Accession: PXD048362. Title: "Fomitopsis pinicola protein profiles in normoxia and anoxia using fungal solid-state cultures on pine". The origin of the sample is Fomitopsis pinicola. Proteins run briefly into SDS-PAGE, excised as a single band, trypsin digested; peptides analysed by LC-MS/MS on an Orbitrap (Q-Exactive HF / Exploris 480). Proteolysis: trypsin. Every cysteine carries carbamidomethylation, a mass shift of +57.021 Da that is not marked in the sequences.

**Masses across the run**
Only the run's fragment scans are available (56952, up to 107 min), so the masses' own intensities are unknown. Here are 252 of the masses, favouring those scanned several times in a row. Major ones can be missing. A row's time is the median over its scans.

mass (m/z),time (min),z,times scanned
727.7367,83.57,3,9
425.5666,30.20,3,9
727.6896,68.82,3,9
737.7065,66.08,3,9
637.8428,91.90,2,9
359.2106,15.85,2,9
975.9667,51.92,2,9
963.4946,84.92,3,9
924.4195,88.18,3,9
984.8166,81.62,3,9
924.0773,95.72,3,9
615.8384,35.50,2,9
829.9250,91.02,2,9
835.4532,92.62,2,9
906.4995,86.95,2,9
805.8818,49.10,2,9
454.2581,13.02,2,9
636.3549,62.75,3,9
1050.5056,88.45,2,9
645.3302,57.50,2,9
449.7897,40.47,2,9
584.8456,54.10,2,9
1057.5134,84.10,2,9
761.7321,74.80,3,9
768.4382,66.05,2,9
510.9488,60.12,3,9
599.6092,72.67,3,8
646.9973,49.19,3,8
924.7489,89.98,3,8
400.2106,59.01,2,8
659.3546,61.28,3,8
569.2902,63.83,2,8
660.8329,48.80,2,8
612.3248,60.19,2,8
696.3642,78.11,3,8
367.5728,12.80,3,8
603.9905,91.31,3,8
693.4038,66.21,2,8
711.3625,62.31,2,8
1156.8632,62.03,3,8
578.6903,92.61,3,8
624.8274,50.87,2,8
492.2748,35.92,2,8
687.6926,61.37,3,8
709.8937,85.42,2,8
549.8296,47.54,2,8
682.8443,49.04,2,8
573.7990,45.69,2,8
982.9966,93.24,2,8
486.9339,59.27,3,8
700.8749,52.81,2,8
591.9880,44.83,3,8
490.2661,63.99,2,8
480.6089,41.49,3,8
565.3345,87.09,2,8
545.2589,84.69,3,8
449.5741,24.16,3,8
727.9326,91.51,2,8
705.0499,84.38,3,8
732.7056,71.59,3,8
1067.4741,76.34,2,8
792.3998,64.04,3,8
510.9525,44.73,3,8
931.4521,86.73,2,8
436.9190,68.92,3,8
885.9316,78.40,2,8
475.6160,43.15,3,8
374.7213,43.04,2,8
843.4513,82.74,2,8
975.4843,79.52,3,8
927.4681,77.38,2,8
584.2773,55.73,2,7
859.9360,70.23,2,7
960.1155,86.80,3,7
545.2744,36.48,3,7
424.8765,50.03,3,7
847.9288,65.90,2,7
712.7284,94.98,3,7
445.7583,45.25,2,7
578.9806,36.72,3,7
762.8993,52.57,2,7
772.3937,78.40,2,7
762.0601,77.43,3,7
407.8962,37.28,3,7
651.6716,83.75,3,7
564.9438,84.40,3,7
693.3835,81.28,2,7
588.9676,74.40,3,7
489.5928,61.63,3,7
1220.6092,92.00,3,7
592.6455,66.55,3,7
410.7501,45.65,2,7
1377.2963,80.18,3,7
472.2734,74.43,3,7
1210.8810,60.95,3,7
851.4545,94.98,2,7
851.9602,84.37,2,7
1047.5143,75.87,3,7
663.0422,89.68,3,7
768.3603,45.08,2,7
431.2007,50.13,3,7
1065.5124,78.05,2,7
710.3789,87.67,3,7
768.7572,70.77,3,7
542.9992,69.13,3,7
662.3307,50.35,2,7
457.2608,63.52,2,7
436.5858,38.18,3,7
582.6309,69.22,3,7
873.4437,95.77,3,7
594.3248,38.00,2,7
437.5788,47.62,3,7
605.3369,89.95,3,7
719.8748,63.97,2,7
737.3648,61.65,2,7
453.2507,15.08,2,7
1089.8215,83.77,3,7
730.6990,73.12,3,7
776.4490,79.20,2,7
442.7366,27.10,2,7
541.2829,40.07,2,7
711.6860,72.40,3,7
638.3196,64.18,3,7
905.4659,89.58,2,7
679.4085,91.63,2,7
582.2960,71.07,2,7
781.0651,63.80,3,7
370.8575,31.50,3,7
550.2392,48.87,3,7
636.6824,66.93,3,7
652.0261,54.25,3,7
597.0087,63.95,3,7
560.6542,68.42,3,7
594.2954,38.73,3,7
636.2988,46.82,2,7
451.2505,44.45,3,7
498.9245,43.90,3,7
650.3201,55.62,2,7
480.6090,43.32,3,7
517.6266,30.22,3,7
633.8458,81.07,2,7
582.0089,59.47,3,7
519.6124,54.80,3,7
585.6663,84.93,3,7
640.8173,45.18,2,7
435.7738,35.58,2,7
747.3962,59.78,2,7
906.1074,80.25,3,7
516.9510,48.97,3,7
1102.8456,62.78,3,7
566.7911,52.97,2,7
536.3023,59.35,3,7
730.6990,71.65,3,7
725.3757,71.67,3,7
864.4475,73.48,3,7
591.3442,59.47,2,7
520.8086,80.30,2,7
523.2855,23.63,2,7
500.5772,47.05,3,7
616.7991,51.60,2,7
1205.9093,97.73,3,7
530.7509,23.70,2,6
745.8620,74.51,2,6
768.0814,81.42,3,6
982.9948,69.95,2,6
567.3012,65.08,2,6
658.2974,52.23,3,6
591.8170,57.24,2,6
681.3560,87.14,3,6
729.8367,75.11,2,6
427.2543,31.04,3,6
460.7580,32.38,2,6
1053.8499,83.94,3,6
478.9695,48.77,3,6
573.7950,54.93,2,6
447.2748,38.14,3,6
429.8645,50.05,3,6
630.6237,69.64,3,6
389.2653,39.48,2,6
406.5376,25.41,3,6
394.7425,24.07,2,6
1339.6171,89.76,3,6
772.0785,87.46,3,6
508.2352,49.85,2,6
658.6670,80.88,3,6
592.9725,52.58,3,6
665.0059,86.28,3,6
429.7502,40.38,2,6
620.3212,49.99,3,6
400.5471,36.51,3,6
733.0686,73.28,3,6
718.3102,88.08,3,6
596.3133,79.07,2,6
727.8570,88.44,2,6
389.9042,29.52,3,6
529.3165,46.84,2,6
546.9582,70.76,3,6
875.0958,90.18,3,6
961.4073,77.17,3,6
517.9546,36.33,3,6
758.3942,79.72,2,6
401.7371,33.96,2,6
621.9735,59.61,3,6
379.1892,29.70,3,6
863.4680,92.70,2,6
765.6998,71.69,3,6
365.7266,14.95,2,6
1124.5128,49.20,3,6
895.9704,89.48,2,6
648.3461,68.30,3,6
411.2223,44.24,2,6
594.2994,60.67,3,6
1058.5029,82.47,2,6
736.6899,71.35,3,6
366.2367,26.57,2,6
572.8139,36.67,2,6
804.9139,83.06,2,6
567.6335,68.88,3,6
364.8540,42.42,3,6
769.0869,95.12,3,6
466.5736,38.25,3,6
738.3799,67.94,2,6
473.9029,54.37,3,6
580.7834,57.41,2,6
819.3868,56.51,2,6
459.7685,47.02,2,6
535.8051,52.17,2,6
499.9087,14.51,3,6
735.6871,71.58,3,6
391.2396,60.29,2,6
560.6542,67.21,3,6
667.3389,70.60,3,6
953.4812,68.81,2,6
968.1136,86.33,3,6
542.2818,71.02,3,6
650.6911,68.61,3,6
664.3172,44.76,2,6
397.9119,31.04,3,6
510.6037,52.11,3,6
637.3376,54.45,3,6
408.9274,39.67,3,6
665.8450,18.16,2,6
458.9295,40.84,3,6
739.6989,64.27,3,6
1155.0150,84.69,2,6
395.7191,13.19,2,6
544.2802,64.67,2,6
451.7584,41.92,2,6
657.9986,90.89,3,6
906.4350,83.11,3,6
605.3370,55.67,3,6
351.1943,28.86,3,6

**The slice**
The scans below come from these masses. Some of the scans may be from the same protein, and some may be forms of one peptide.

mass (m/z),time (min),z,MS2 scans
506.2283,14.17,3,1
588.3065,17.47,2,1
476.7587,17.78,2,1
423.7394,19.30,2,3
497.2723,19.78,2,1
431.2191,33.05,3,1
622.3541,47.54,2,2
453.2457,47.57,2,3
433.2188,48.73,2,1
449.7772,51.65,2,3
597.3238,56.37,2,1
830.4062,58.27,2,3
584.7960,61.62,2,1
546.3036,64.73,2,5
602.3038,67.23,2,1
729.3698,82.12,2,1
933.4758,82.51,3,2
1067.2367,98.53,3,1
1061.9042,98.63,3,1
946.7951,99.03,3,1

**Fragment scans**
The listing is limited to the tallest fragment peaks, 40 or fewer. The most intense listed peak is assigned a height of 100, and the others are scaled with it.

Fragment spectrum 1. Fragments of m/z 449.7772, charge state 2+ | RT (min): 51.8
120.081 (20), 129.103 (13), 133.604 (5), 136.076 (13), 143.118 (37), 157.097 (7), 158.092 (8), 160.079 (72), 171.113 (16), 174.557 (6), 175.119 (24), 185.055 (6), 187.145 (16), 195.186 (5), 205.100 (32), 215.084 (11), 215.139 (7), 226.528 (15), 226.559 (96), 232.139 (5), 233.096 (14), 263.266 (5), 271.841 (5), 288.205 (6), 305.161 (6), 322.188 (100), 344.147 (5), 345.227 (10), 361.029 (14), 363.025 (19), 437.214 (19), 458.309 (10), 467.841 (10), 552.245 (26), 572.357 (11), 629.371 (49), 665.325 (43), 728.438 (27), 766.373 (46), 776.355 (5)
Fragment matches:
y1: 175.119
y2: 232.139
y3: 345.227
y4: 458.309
y5: 572.357
y6: 629.371
y7: 728.438
b2: 171.113
y1-NH3: 158.092
a2: 143.118
Suggested sequence: GLVGNIIGR
Probability correct: 99%
Source protein: Nucleoside diphosphate kinase (FOMPIDRAFT_1021070, S8ESH9, Fomitopsis schrenkii)

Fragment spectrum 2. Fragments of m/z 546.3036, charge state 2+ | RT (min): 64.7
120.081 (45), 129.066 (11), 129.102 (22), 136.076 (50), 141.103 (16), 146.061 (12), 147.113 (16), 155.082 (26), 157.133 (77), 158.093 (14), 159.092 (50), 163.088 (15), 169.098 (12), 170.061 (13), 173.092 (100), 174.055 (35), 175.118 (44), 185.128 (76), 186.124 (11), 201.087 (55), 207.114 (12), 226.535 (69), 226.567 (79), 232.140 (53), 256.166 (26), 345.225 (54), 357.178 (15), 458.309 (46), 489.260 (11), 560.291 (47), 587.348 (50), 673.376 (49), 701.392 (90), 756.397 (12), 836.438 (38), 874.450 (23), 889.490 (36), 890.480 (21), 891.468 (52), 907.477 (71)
Fragment matches:
y1: 175.118
y3: 489.260
y4: 560.291
y5: 673.376
y6: 836.438
y7: 907.477
b2: 185.128
b3: 256.166
y1-NH3: 158.093
a2: 157.133
imm Y: 136.076
imm W: 159.092
Suggested sequence: ALAYLAQWR
Probability correct: 99%
Source protein: Glucose-methanol-choline oxidoreductase N-terminal domain-containing protein (FOMPIDRAFT_158549, S8ER84, Fomitopsis schrenkii)

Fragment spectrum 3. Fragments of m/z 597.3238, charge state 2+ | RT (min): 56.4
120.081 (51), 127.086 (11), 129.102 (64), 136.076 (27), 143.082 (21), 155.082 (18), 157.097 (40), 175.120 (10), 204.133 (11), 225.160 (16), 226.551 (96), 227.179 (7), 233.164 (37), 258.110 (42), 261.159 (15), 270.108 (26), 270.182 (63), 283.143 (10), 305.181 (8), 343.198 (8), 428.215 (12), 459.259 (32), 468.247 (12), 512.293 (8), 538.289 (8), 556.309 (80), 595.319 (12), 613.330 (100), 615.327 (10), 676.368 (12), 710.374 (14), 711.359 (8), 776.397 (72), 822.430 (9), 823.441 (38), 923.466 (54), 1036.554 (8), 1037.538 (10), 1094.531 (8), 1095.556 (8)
Fragment matches:
y2: 204.133
y4: 468.247
y6: 710.374
b2: 143.082
b3: 258.110
y1-H2O: 129.102
imm Y: 136.076
Suggested sequence: AADIILETYGK
Probability correct: 95%
Source protein: Glucose-methanol-choline oxidoreductase N-terminal domain-containing protein (FOMPIDRAFT_158549, S8ER84, Fomitopsis schrenkii)

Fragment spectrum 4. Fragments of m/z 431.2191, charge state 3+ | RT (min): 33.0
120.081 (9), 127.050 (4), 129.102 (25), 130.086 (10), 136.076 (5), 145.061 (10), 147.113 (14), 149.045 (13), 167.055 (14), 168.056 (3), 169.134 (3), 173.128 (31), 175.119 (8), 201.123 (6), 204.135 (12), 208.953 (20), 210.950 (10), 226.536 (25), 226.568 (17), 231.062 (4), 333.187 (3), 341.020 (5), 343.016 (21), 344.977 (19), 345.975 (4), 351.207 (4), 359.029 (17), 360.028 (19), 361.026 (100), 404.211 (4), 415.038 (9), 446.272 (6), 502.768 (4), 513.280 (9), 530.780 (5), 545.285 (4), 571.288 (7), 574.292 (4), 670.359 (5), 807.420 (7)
Fragment matches:
y1: 147.113
y2: 204.135
y3: 351.207
y5: 571.288
y6: 670.359
y7: 807.420
y7^2: 404.211
y10^2: 530.780
y11^2: 574.292
b2: 145.061
y1-H2O: 129.102
y1-NH3: 130.086
b2-H2O: 127.050
imm F: 120.081
imm Y: 136.076
Suggested sequence: GSSGPVHVGYFGK
Probability correct: 99%
Source protein: Glucose-methanol-choline oxidoreductase N-terminal domain-containing protein (FOMPIDRAFT_158549, S8ER84, Fomitopsis schrenkii)

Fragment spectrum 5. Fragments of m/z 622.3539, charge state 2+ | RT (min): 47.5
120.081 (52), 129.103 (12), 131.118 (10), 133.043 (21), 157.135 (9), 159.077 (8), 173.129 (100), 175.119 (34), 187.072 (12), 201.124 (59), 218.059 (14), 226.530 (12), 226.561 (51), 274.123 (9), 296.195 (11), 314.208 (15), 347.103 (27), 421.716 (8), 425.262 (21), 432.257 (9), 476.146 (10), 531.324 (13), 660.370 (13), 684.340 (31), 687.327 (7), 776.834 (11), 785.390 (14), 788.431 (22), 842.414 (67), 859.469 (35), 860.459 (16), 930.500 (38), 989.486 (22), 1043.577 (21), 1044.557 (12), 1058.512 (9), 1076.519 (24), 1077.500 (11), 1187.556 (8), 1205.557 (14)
Fragment matches:
y1: 175.119
y4: 432.257
y5: 531.324
y6: 660.370
y7: 788.431
y8: 859.469
y9: 930.500
y10: 1043.577
b2: 201.124
b3: 314.208
b3-H2O: 296.195
a2: 173.129
internal-AS: 159.077
Suggested sequence: SILAAQEVVASR
Probability correct: 99%
Source protein: NAD-binding protein (FOMPIDRAFT_1028322, S8FRX4, Fomitopsis schrenkii)
Likely also present: LSICGEESFGTGSDHIR (3+, m/z 622.29): y3 425.262, y6 684.340, y7 785.390, y8 842.414, y9 989.486, y10 1076.519, y11 1205.557

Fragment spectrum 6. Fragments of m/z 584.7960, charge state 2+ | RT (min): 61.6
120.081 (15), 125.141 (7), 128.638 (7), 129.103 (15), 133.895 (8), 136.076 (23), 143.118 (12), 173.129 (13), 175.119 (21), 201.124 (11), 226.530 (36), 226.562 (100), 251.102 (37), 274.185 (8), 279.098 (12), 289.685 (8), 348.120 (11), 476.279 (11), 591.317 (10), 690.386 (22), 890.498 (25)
Fragment matches:
y1: 175.119
y4: 476.279
y5: 591.317
y6: 690.386
y8: 890.498
b2: 279.098
b3-H2O: 348.120
a2: 251.102
internal-SL-CO: 173.129
internal-SL: 201.124
imm Y: 136.076
Suggested sequence: DYSLVDTSLR
Probability correct: 99%
Source protein: Glucose-methanol-choline oxidoreductase N-terminal domain-containing protein (FOMPIDRAFT_158549, S8ER84, Fomitopsis schrenkii)

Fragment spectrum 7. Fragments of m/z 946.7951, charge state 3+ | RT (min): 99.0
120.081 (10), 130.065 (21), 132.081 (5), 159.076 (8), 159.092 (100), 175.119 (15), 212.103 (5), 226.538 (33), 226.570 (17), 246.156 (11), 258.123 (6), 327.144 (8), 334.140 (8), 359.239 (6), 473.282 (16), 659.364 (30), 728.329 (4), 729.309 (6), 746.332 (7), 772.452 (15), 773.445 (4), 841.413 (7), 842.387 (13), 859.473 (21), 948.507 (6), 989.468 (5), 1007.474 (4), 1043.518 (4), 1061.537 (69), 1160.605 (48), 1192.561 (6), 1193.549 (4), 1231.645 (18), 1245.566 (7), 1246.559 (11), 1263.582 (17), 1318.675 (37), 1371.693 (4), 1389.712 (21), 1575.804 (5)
Fragment matches:
y1: 175.119
y2: 246.156
y3: 359.239
y4: 473.282
y5: 659.364
y6: 772.452
y7: 859.473
y9: 1061.537
y10: 1160.605
y11: 1231.645
y12: 1318.675
y13: 1389.712
y14: 1575.804
b7: 746.332
b11: 1192.561
b12: 1263.582
y9-H2O: 1043.518
y13-H2O: 1371.693
b7-H2O: 728.329
b7-NH3: 729.309
b8-H2O: 841.413
b8-NH3: 842.387
b9-NH3: 989.468
b12-H2O: 1245.566
b12-NH3: 1246.559
internal-AS: 159.076
internal-AW: 258.123
internal-FAD: 334.140
imm F: 120.081
imm W: 159.092
Suggested sequence: LSNTDNTLFADAWASAVDSSIWNLAR
Probability correct: 99%
Source protein: alpha-1,2-Mannosidase (FOMPIDRAFT_59833, S8E667, Fomitopsis schrenkii)

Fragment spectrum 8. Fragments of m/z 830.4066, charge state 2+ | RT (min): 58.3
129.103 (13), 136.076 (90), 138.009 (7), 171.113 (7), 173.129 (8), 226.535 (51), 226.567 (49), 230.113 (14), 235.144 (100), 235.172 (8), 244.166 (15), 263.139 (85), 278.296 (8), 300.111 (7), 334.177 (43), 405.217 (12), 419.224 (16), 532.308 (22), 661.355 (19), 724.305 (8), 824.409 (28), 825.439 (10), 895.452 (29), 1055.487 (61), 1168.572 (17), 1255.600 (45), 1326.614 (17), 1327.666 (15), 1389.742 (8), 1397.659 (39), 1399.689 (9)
Fragment matches:
y4: 419.224
y5: 532.308
y6: 661.355
y7: 824.409
y8: 895.452
y9: 1055.487
y10: 1168.572
y11: 1255.600
y12: 1326.614
y13: 1397.659
b2: 263.139
b3: 334.177
b4: 405.217
y1-H2O: 129.103
a2: 235.144
internal-VA: 171.113
internal-AAS: 230.113
imm Y: 136.076
Suggested sequence: YVAASLCAYELSGQK
Probability correct: 99%
Source protein: alpha-1,2-Mannosidase (FOMPIDRAFT_59833, S8E667, Fomitopsis schrenkii)

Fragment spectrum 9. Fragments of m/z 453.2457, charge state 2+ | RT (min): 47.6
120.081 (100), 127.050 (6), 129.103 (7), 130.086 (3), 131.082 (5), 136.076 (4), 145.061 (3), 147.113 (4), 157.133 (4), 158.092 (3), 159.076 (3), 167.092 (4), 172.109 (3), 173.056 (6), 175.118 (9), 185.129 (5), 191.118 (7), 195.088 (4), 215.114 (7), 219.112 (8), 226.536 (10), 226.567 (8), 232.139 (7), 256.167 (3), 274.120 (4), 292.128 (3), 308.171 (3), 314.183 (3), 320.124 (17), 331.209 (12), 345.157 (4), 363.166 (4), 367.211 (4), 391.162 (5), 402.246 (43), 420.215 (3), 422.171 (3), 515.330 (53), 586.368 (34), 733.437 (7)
Fragment matches:
y1: 175.118
y2: 232.139
y3: 331.209
y4: 402.246
y5: 515.330
y6: 586.368
y7: 733.437
b2: 173.056
b3: 320.124
b4: 391.162
y1-NH3: 158.092
y2-NH3: 215.114
y3-NH3: 314.183
a2: 145.061
a3: 292.128
a4: 363.166
internal-AL-CO: 157.133
internal-AL: 185.129
internal-FA-CO: 191.118
internal-FA: 219.112
internal-ALA: 256.167
imm F: 120.081
Suggested sequence: GDFALAVGR
Probability correct: 99%
Source protein: Nucleoside diphosphate kinase (FOMPIDRAFT_1021070, S8ESH9, Fomitopsis schrenkii)

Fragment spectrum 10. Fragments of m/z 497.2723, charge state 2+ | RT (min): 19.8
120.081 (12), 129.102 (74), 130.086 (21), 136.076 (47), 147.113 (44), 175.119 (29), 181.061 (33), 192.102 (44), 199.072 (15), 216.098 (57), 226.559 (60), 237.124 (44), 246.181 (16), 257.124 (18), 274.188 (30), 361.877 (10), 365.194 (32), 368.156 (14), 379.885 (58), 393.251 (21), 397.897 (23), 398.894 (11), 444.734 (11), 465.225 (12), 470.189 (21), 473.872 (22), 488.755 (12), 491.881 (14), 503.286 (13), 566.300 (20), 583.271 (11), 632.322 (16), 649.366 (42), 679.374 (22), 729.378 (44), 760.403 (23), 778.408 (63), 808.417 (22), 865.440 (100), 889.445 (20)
Fragment matches:
y1: 175.119
y2: 274.188
y4: 566.300
y5: 679.374
y6: 808.417
y7: 865.440
parent-NH3^2: 488.755
imm Y: 136.076
Suggested sequence: KGELYEVR
Probability correct: 99%
Source protein: Glucose-methanol-choline oxidoreductase N-terminal domain-containing protein (FOMPIDRAFT_158549, S8ER84, Fomitopsis schrenkii)

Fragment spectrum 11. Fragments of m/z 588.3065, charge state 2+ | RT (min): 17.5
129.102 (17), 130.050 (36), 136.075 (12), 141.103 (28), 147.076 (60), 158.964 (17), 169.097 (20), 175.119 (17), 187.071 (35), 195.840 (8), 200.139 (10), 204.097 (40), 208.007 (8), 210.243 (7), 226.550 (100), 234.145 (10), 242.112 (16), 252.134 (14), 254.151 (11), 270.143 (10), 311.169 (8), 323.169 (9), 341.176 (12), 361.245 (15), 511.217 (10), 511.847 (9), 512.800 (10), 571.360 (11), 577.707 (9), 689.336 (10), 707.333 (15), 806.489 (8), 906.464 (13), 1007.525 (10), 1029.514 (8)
Fragment matches:
y1: 147.076
y2: 204.097
y5: 511.217
y7: 707.333
y9: 906.464
y10: 1007.525
b2: 169.097
b3: 270.143
b4: 341.176
y1-NH3: 130.050
y2-NH3: 187.071
y7-H2O: 689.336
b3-H2O: 252.134
b4-H2O: 323.169
a2: 141.103
internal-AK: 200.139
imm Y: 136.075
Suggested sequence: APTAKPVYGSGQ
Probability correct: 99%
Source protein: alpha-1,2-Mannosidase (FOMPIDRAFT_59833, S8E667, Fomitopsis schrenkii)

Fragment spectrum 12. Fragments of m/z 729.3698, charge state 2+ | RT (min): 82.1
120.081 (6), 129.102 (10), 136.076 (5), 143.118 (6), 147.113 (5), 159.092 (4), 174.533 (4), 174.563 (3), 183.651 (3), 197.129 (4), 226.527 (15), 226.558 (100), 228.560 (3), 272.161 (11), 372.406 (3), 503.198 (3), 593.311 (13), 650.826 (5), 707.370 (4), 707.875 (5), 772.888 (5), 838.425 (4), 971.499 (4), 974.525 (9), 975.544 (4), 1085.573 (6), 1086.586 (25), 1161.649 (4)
Fragment matches: nothing assigned
Suggested sequence: no peptide assigned

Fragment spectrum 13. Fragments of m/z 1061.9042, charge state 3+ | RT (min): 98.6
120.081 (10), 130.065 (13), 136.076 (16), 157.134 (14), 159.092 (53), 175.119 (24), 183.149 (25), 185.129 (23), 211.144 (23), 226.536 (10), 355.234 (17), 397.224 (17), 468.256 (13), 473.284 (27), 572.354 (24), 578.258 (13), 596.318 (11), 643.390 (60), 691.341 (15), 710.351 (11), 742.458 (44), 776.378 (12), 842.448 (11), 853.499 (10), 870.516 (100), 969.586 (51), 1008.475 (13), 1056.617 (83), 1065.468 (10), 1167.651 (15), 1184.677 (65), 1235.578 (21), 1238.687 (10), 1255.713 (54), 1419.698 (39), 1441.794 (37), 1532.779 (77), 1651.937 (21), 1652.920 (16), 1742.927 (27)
Fragment matches:
y1: 175.119
y4: 473.284
y5: 572.354
y6: 643.390
y7: 742.458
y8: 870.516
y9: 969.586
y10: 1056.617
y11: 1184.677
y12: 1255.713
y13: 1441.794
y15: 1651.937
b2: 185.129
b4: 355.234
b8: 842.448
b13: 1419.698
b13^2: 710.351
b14: 1532.779
b16: 1742.927
y11-NH3: 1167.651
y12-NH3: 1238.687
a2: 157.134
internal-IP-CO: 183.149
internal-IP: 211.144
internal-PIW: 397.224
internal-PHDLD: 578.258
internal-PIWAQ: 596.318
internal-PHDLDI: 691.341
imm W: 159.092
Suggested sequence: ALLGLMNEPHDLDIPIWAQSVQVAVNAIR
Probability correct: 99%
Source protein: cellulase (FOMPIDRAFT_115275, S8EA11, Fomitopsis schrenkii)

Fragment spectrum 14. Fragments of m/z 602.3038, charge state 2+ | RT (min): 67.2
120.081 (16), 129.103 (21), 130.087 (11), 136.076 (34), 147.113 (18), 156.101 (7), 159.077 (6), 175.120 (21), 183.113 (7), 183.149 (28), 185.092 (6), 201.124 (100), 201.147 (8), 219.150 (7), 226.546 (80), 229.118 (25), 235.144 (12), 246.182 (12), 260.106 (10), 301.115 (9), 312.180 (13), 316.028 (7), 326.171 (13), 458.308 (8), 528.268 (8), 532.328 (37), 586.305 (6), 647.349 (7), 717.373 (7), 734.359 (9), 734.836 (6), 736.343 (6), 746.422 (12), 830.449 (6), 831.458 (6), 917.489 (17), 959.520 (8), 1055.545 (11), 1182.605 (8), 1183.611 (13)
Fragment matches:
y1: 175.120
y4: 532.328
y5: 647.349
y6: 746.422
y9: 959.520
imm F: 120.081
Suggested sequence: EDGGVVDPFLR
Probability correct: 99%
Source protein: Glucose-methanol-choline oxidoreductase N-terminal domain-containing protein (FOMPIDRAFT_158549, S8ER84, Fomitopsis schrenkii)

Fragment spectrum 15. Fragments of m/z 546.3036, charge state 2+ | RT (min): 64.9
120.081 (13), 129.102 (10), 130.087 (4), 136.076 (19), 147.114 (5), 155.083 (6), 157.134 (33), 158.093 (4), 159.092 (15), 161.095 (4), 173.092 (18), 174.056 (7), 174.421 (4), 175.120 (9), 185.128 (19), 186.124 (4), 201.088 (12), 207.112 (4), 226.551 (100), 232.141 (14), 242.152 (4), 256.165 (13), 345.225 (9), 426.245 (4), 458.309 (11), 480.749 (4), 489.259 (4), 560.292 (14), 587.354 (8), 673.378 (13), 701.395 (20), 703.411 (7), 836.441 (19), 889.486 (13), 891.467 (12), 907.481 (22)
Same precursor as scan 2 and at about the same time. The peaks in common include that scan's b2, b3, y1, y3, y4, y5, y6 and y7.
Fragment matches:
y1: 175.120
y3: 489.259
y4: 560.292
y5: 673.378
y6: 836.441
y7: 907.481
b2: 185.128
b3: 256.165
y1-NH3: 158.093
a2: 157.134
imm Y: 136.076
imm W: 159.092
Suggested sequence: ALAYLAQWR
Probability correct: 99%
Source protein: Glucose-methanol-choline oxidoreductase N-terminal domain-containing protein (FOMPIDRAFT_158549, S8ER84, Fomitopsis schrenkii)

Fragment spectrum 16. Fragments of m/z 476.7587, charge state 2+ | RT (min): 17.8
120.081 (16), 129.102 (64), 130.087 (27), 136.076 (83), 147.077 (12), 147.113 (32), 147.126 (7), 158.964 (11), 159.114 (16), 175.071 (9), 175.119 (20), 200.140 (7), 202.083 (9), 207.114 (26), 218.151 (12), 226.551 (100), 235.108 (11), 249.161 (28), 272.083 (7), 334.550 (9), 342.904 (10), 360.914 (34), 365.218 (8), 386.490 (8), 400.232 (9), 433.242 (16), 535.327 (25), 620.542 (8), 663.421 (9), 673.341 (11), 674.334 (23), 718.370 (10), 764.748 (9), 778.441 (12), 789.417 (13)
Fragment matches:
y1: 147.113
y2: 218.151
y3: 365.218
y5: 535.327
y6: 663.421
y7: 778.441
y8^2: 433.242
b2: 175.071
y1-H2O: 129.102
y1-NH3: 130.087
y2-H2O: 200.140
a2: 147.077
imm F: 120.081
Suggested sequence: SSDKGLFAK
Probability correct: 99%
Source protein: Glucose-methanol-choline oxidoreductase N-terminal domain-containing protein (FOMPIDRAFT_158549, S8ER84, Fomitopsis schrenkii)

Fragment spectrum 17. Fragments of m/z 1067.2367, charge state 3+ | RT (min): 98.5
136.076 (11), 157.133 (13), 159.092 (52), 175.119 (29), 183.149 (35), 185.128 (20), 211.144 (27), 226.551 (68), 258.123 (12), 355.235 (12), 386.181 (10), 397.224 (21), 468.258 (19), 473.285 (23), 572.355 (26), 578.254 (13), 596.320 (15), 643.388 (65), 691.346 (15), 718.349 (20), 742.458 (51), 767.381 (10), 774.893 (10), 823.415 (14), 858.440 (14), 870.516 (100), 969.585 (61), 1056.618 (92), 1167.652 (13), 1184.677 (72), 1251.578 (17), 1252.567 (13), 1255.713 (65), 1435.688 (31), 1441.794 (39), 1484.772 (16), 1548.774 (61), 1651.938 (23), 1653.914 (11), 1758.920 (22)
Against scan 13, this peptide measures about 16.00 Da heavier. The peaks in common include that scan's y7, y8, y9, y10, y11, y12, y13 and y15. Shifted by that mass, divided by the ion's charge: scan 13's b8 to 858.440, b13 to 1435.688, b13^2 to 718.349, b14 to 1548.774, b16 to 1758.920.
Fragment matches:
y1: 175.119
y4: 473.285
y5: 572.355
y6: 643.388
y7: 742.458
y8: 870.516
y9: 969.585
y10: 1056.618
y11: 1184.677
y12: 1255.713
y13: 1441.794
y15: 1651.938
b2: 185.128
b4: 355.235
b8: 858.440
b13: 1435.688
b13^2: 718.349
b14: 1548.774
b14^2: 774.893
b15^2: 823.415
b16: 1758.920
y11-NH3: 1167.652
b14-CH4SO: 1484.772
a2: 157.133
internal-IP-CO: 183.149
internal-IP: 211.144
internal-WA: 258.123
internal-WAQ: 386.181
internal-PIW: 397.224
internal-PIWA: 468.258
internal-PHDLD: 578.254
internal-PIWAQ: 596.320
internal-PHDLDI: 691.346
imm W: 159.092
Suggested sequence: ALLGLM(+15.99)NEPHDLDIPIWAQSVQVAVNAIR
Probability correct: 99%
Source protein: cellulase (FOMPIDRAFT_115275, S8EA11, Fomitopsis schrenkii)

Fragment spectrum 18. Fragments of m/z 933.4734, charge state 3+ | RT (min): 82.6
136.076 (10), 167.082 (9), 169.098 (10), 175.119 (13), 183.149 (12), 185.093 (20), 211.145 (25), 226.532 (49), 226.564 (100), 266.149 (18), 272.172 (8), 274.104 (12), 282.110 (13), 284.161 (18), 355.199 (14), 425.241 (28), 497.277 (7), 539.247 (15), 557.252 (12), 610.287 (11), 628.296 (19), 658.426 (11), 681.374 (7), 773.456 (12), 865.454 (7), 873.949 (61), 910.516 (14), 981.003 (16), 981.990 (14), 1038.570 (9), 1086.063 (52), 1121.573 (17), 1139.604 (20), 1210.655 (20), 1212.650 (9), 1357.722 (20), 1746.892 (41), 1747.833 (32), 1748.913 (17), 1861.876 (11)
Fragment matches:
y1: 175.119
y6: 658.426
y7: 773.456
y8: 910.516
y9: 1038.570
y10: 1139.604
y11: 1210.655
y12: 1357.722
y15: 1746.892
y15^2: 873.949
y16: 1861.876
y17^2: 981.003
y19^2: 1086.063
y20^2: 1121.573
b3: 274.104
b6: 557.252
b7: 628.296
b6-H2O: 539.247
b7-H2O: 610.287
internal-PS-H2O: 167.082
internal-AP: 169.098
internal-PI-CO: 183.149
internal-PS: 185.093
internal-PI: 211.145
internal-PSV-H2O: 266.149
internal-PSV: 284.161
internal-PSVA: 355.199
internal-PIVD: 425.241
imm Y: 136.076
Suggested sequence: SADPSVAPIVDPEYFATQHDATVLVR
Probability correct: 99%
Source protein: Glucose-methanol-choline oxidoreductase N-terminal domain-containing protein (FOMPIDRAFT_158549, S8ER84, Fomitopsis schrenkii)

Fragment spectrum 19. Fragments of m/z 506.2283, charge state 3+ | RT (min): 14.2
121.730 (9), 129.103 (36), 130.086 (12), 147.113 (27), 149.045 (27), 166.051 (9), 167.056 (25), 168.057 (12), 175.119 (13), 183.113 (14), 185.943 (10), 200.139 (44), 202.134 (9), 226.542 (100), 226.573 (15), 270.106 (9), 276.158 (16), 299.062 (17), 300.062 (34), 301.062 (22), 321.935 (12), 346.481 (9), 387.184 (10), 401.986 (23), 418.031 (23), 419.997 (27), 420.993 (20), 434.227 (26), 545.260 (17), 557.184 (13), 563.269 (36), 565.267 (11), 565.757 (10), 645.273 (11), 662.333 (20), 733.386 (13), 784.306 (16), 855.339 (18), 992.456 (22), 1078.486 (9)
Fragment matches:
y1: 147.113
y2: 276.158
y4: 434.227
y5: 563.269
y6: 662.333
y7: 733.386
y10: 992.456
y11^2: 565.267
y12^2: 645.273
b7: 784.306
b8: 855.339
y1-H2O: 129.103
y1-NH3: 130.086
y5-H2O: 545.260
a2: 200.139
Suggested sequence: NICHGSDAVESAEK
Probability correct: 99%
Source protein: Nucleoside diphosphate kinase (FOMPIDRAFT_1021070, S8ESH9, Fomitopsis schrenkii)

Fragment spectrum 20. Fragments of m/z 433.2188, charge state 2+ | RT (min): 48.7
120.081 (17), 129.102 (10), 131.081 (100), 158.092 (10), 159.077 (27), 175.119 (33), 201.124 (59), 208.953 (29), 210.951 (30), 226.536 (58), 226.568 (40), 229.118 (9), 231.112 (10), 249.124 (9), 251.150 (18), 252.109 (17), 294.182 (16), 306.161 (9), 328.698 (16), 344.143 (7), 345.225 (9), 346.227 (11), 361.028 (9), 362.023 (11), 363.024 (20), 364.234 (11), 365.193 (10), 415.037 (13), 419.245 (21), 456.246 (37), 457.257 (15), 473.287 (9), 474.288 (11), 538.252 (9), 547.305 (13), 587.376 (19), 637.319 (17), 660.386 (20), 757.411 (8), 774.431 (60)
Fragment matches:
y2: 294.182
y4: 538.252
y5: 637.319
b2: 229.118
y1-H2O: 129.102
a2: 201.124
imm F: 120.081
Suggested sequence: DIVEDFK
Probability correct: 45%
Not ruled out: DLVEDFK, 45%
Mass alone cannot separate the I and L versions.
Source protein: Keratin, type II cytoskeletal 5 (KRT5, P13647, Homo sapiens) (or a close relative), a common contaminant
Likely also present: SALLHNIQIMR (3+, m/z 432.58): b2 159.077, y1 175.119, y2 306.161, y3 419.245, y4 547.305, y5 660.386, y6 774.431

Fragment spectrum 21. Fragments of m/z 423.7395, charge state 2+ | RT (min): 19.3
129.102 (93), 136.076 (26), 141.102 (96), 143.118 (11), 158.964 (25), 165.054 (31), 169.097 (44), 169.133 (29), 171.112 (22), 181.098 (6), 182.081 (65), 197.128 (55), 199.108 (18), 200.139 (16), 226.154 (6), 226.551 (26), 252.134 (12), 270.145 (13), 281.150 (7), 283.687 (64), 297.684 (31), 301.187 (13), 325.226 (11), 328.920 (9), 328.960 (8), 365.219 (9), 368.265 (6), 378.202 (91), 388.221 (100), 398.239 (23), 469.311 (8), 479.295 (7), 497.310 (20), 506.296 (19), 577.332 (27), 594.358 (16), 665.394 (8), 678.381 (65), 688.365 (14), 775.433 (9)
Relative to scan 11, the neutral mass is about 329.13 Da lighter. Shared peaks include that scan's b2 and b3. Moved by the same mass: that scan's y5 to 182.081 (y1 here), y7 to 378.202 (y3 here), y9 to 577.332 (y5 here), y10 to 678.381 (y6 here).
Fragment matches:
y1: 182.081
y2: 281.150
y3: 378.202
y4: 506.296
y5: 577.332
y6: 678.381
y7: 775.433
y7^2: 388.221
b2: 169.097
b3: 270.145
b7: 665.394
b3-H2O: 252.134
a2: 141.102
internal-PV-CO: 169.133
internal-PT-CO: 171.112
internal-PT-H2O: 181.098
internal-PV: 197.128
internal-PT: 199.108
internal-AK: 200.139
internal-KP: 226.154
internal-TAK: 301.187
internal-PTAK: 398.239
internal-PTAKPV: 594.358
imm Y: 136.076
Suggested sequence: APTAKPVY
Probability correct: 99%
Source protein: alpha-1,2-Mannosidase (FOMPIDRAFT_59833, S8E667, Fomitopsis schrenkii)

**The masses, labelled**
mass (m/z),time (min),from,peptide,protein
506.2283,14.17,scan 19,NICHGSDAVESAEK,Nucleoside diphosphate kinase (S8ESH9)
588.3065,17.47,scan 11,APTAKPVYGSGQ,"alpha-1,2-Mannosidase (S8E667)"
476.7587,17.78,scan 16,SSDKGLFAK,Glucose-methanol-choline oxidoreductase N-terminal domain-containing protein (S8ER84)
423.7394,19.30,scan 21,APTAKPVY,"alpha-1,2-Mannosidase (S8E667)"
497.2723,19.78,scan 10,KGELYEVR,Glucose-methanol-choline oxidoreductase N-terminal domain-containing protein (S8ER84)
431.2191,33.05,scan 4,GSSGPVHVGYFGK,Glucose-methanol-choline oxidoreductase N-terminal domain-containing protein (S8ER84)
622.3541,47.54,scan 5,SILAAQEVVASR,NAD-binding protein (S8FRX4)
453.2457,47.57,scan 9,GDFALAVGR,Nucleoside diphosphate kinase (S8ESH9)
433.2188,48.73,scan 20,DIVEDFK (I or L uncertain),"KRT5 of Homo sapiens (or a close relative), a contaminant"
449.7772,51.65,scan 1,GLVGNIIGR,Nucleoside diphosphate kinase (S8ESH9)
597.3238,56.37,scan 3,AADIILETYGK,Glucose-methanol-choline oxidoreductase N-terminal domain-containing protein (S8ER84)
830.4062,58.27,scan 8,YVAASLCAYELSGQK,"alpha-1,2-Mannosidase (S8E667)"
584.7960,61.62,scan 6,DYSLVDTSLR,Glucose-methanol-choline oxidoreductase N-terminal domain-containing protein (S8ER84)
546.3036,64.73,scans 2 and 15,ALAYLAQWR,Glucose-methanol-choline oxidoreductase N-terminal domain-containing protein (S8ER84)
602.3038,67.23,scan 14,EDGGVVDPFLR,Glucose-methanol-choline oxidoreductase N-terminal domain-containing protein (S8ER84)
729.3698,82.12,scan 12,not assigned,-
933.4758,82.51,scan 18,SADPSVAPIVDPEYFATQHDATVLVR,Glucose-methanol-choline oxidoreductase N-terminal domain-containing protein (S8ER84)
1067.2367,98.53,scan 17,ALLGLM(+15.99)NEPHDLDIPIWAQSVQVAVNAIR,cellulase (S8EA11)
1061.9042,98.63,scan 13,ALLGLMNEPHDLDIPIWAQSVQVAVNAIR,cellulase (S8EA11)
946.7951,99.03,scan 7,LSNTDNTLFADAWASAVDSSIWNLAR,"alpha-1,2-Mannosidase (S8E667)"

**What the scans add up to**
- Scans 1, 9 and 19: 3 peptides of Nucleoside diphosphate kinase (FOMPIDRAFT_1021070, S8ESH9, Fomitopsis schrenkii). These scans cover residues 20-28 and 107-129 of its 152 residues.
- Scans 2, 3, 4, 6, 10, 14, 15, 16 and 18: 8 peptides of Glucose-methanol-choline oxidoreductase N-terminal domain-containing protein (FOMPIDRAFT_158549, S8ER84, Fomitopsis schrenkii). These scans cover residues 96-118, 213-220, 306-314, 334-342, 407-432, 498-508 and 542-552 of its 552 residues.
- Scans 7, 8, 11 and 21: 4 peptides of alpha-1,2-Mannosidase (FOMPIDRAFT_59833, S8E667, Fomitopsis schrenkii). These scans cover residues 107-121, 238-263 and 469-480 of its 517 residues.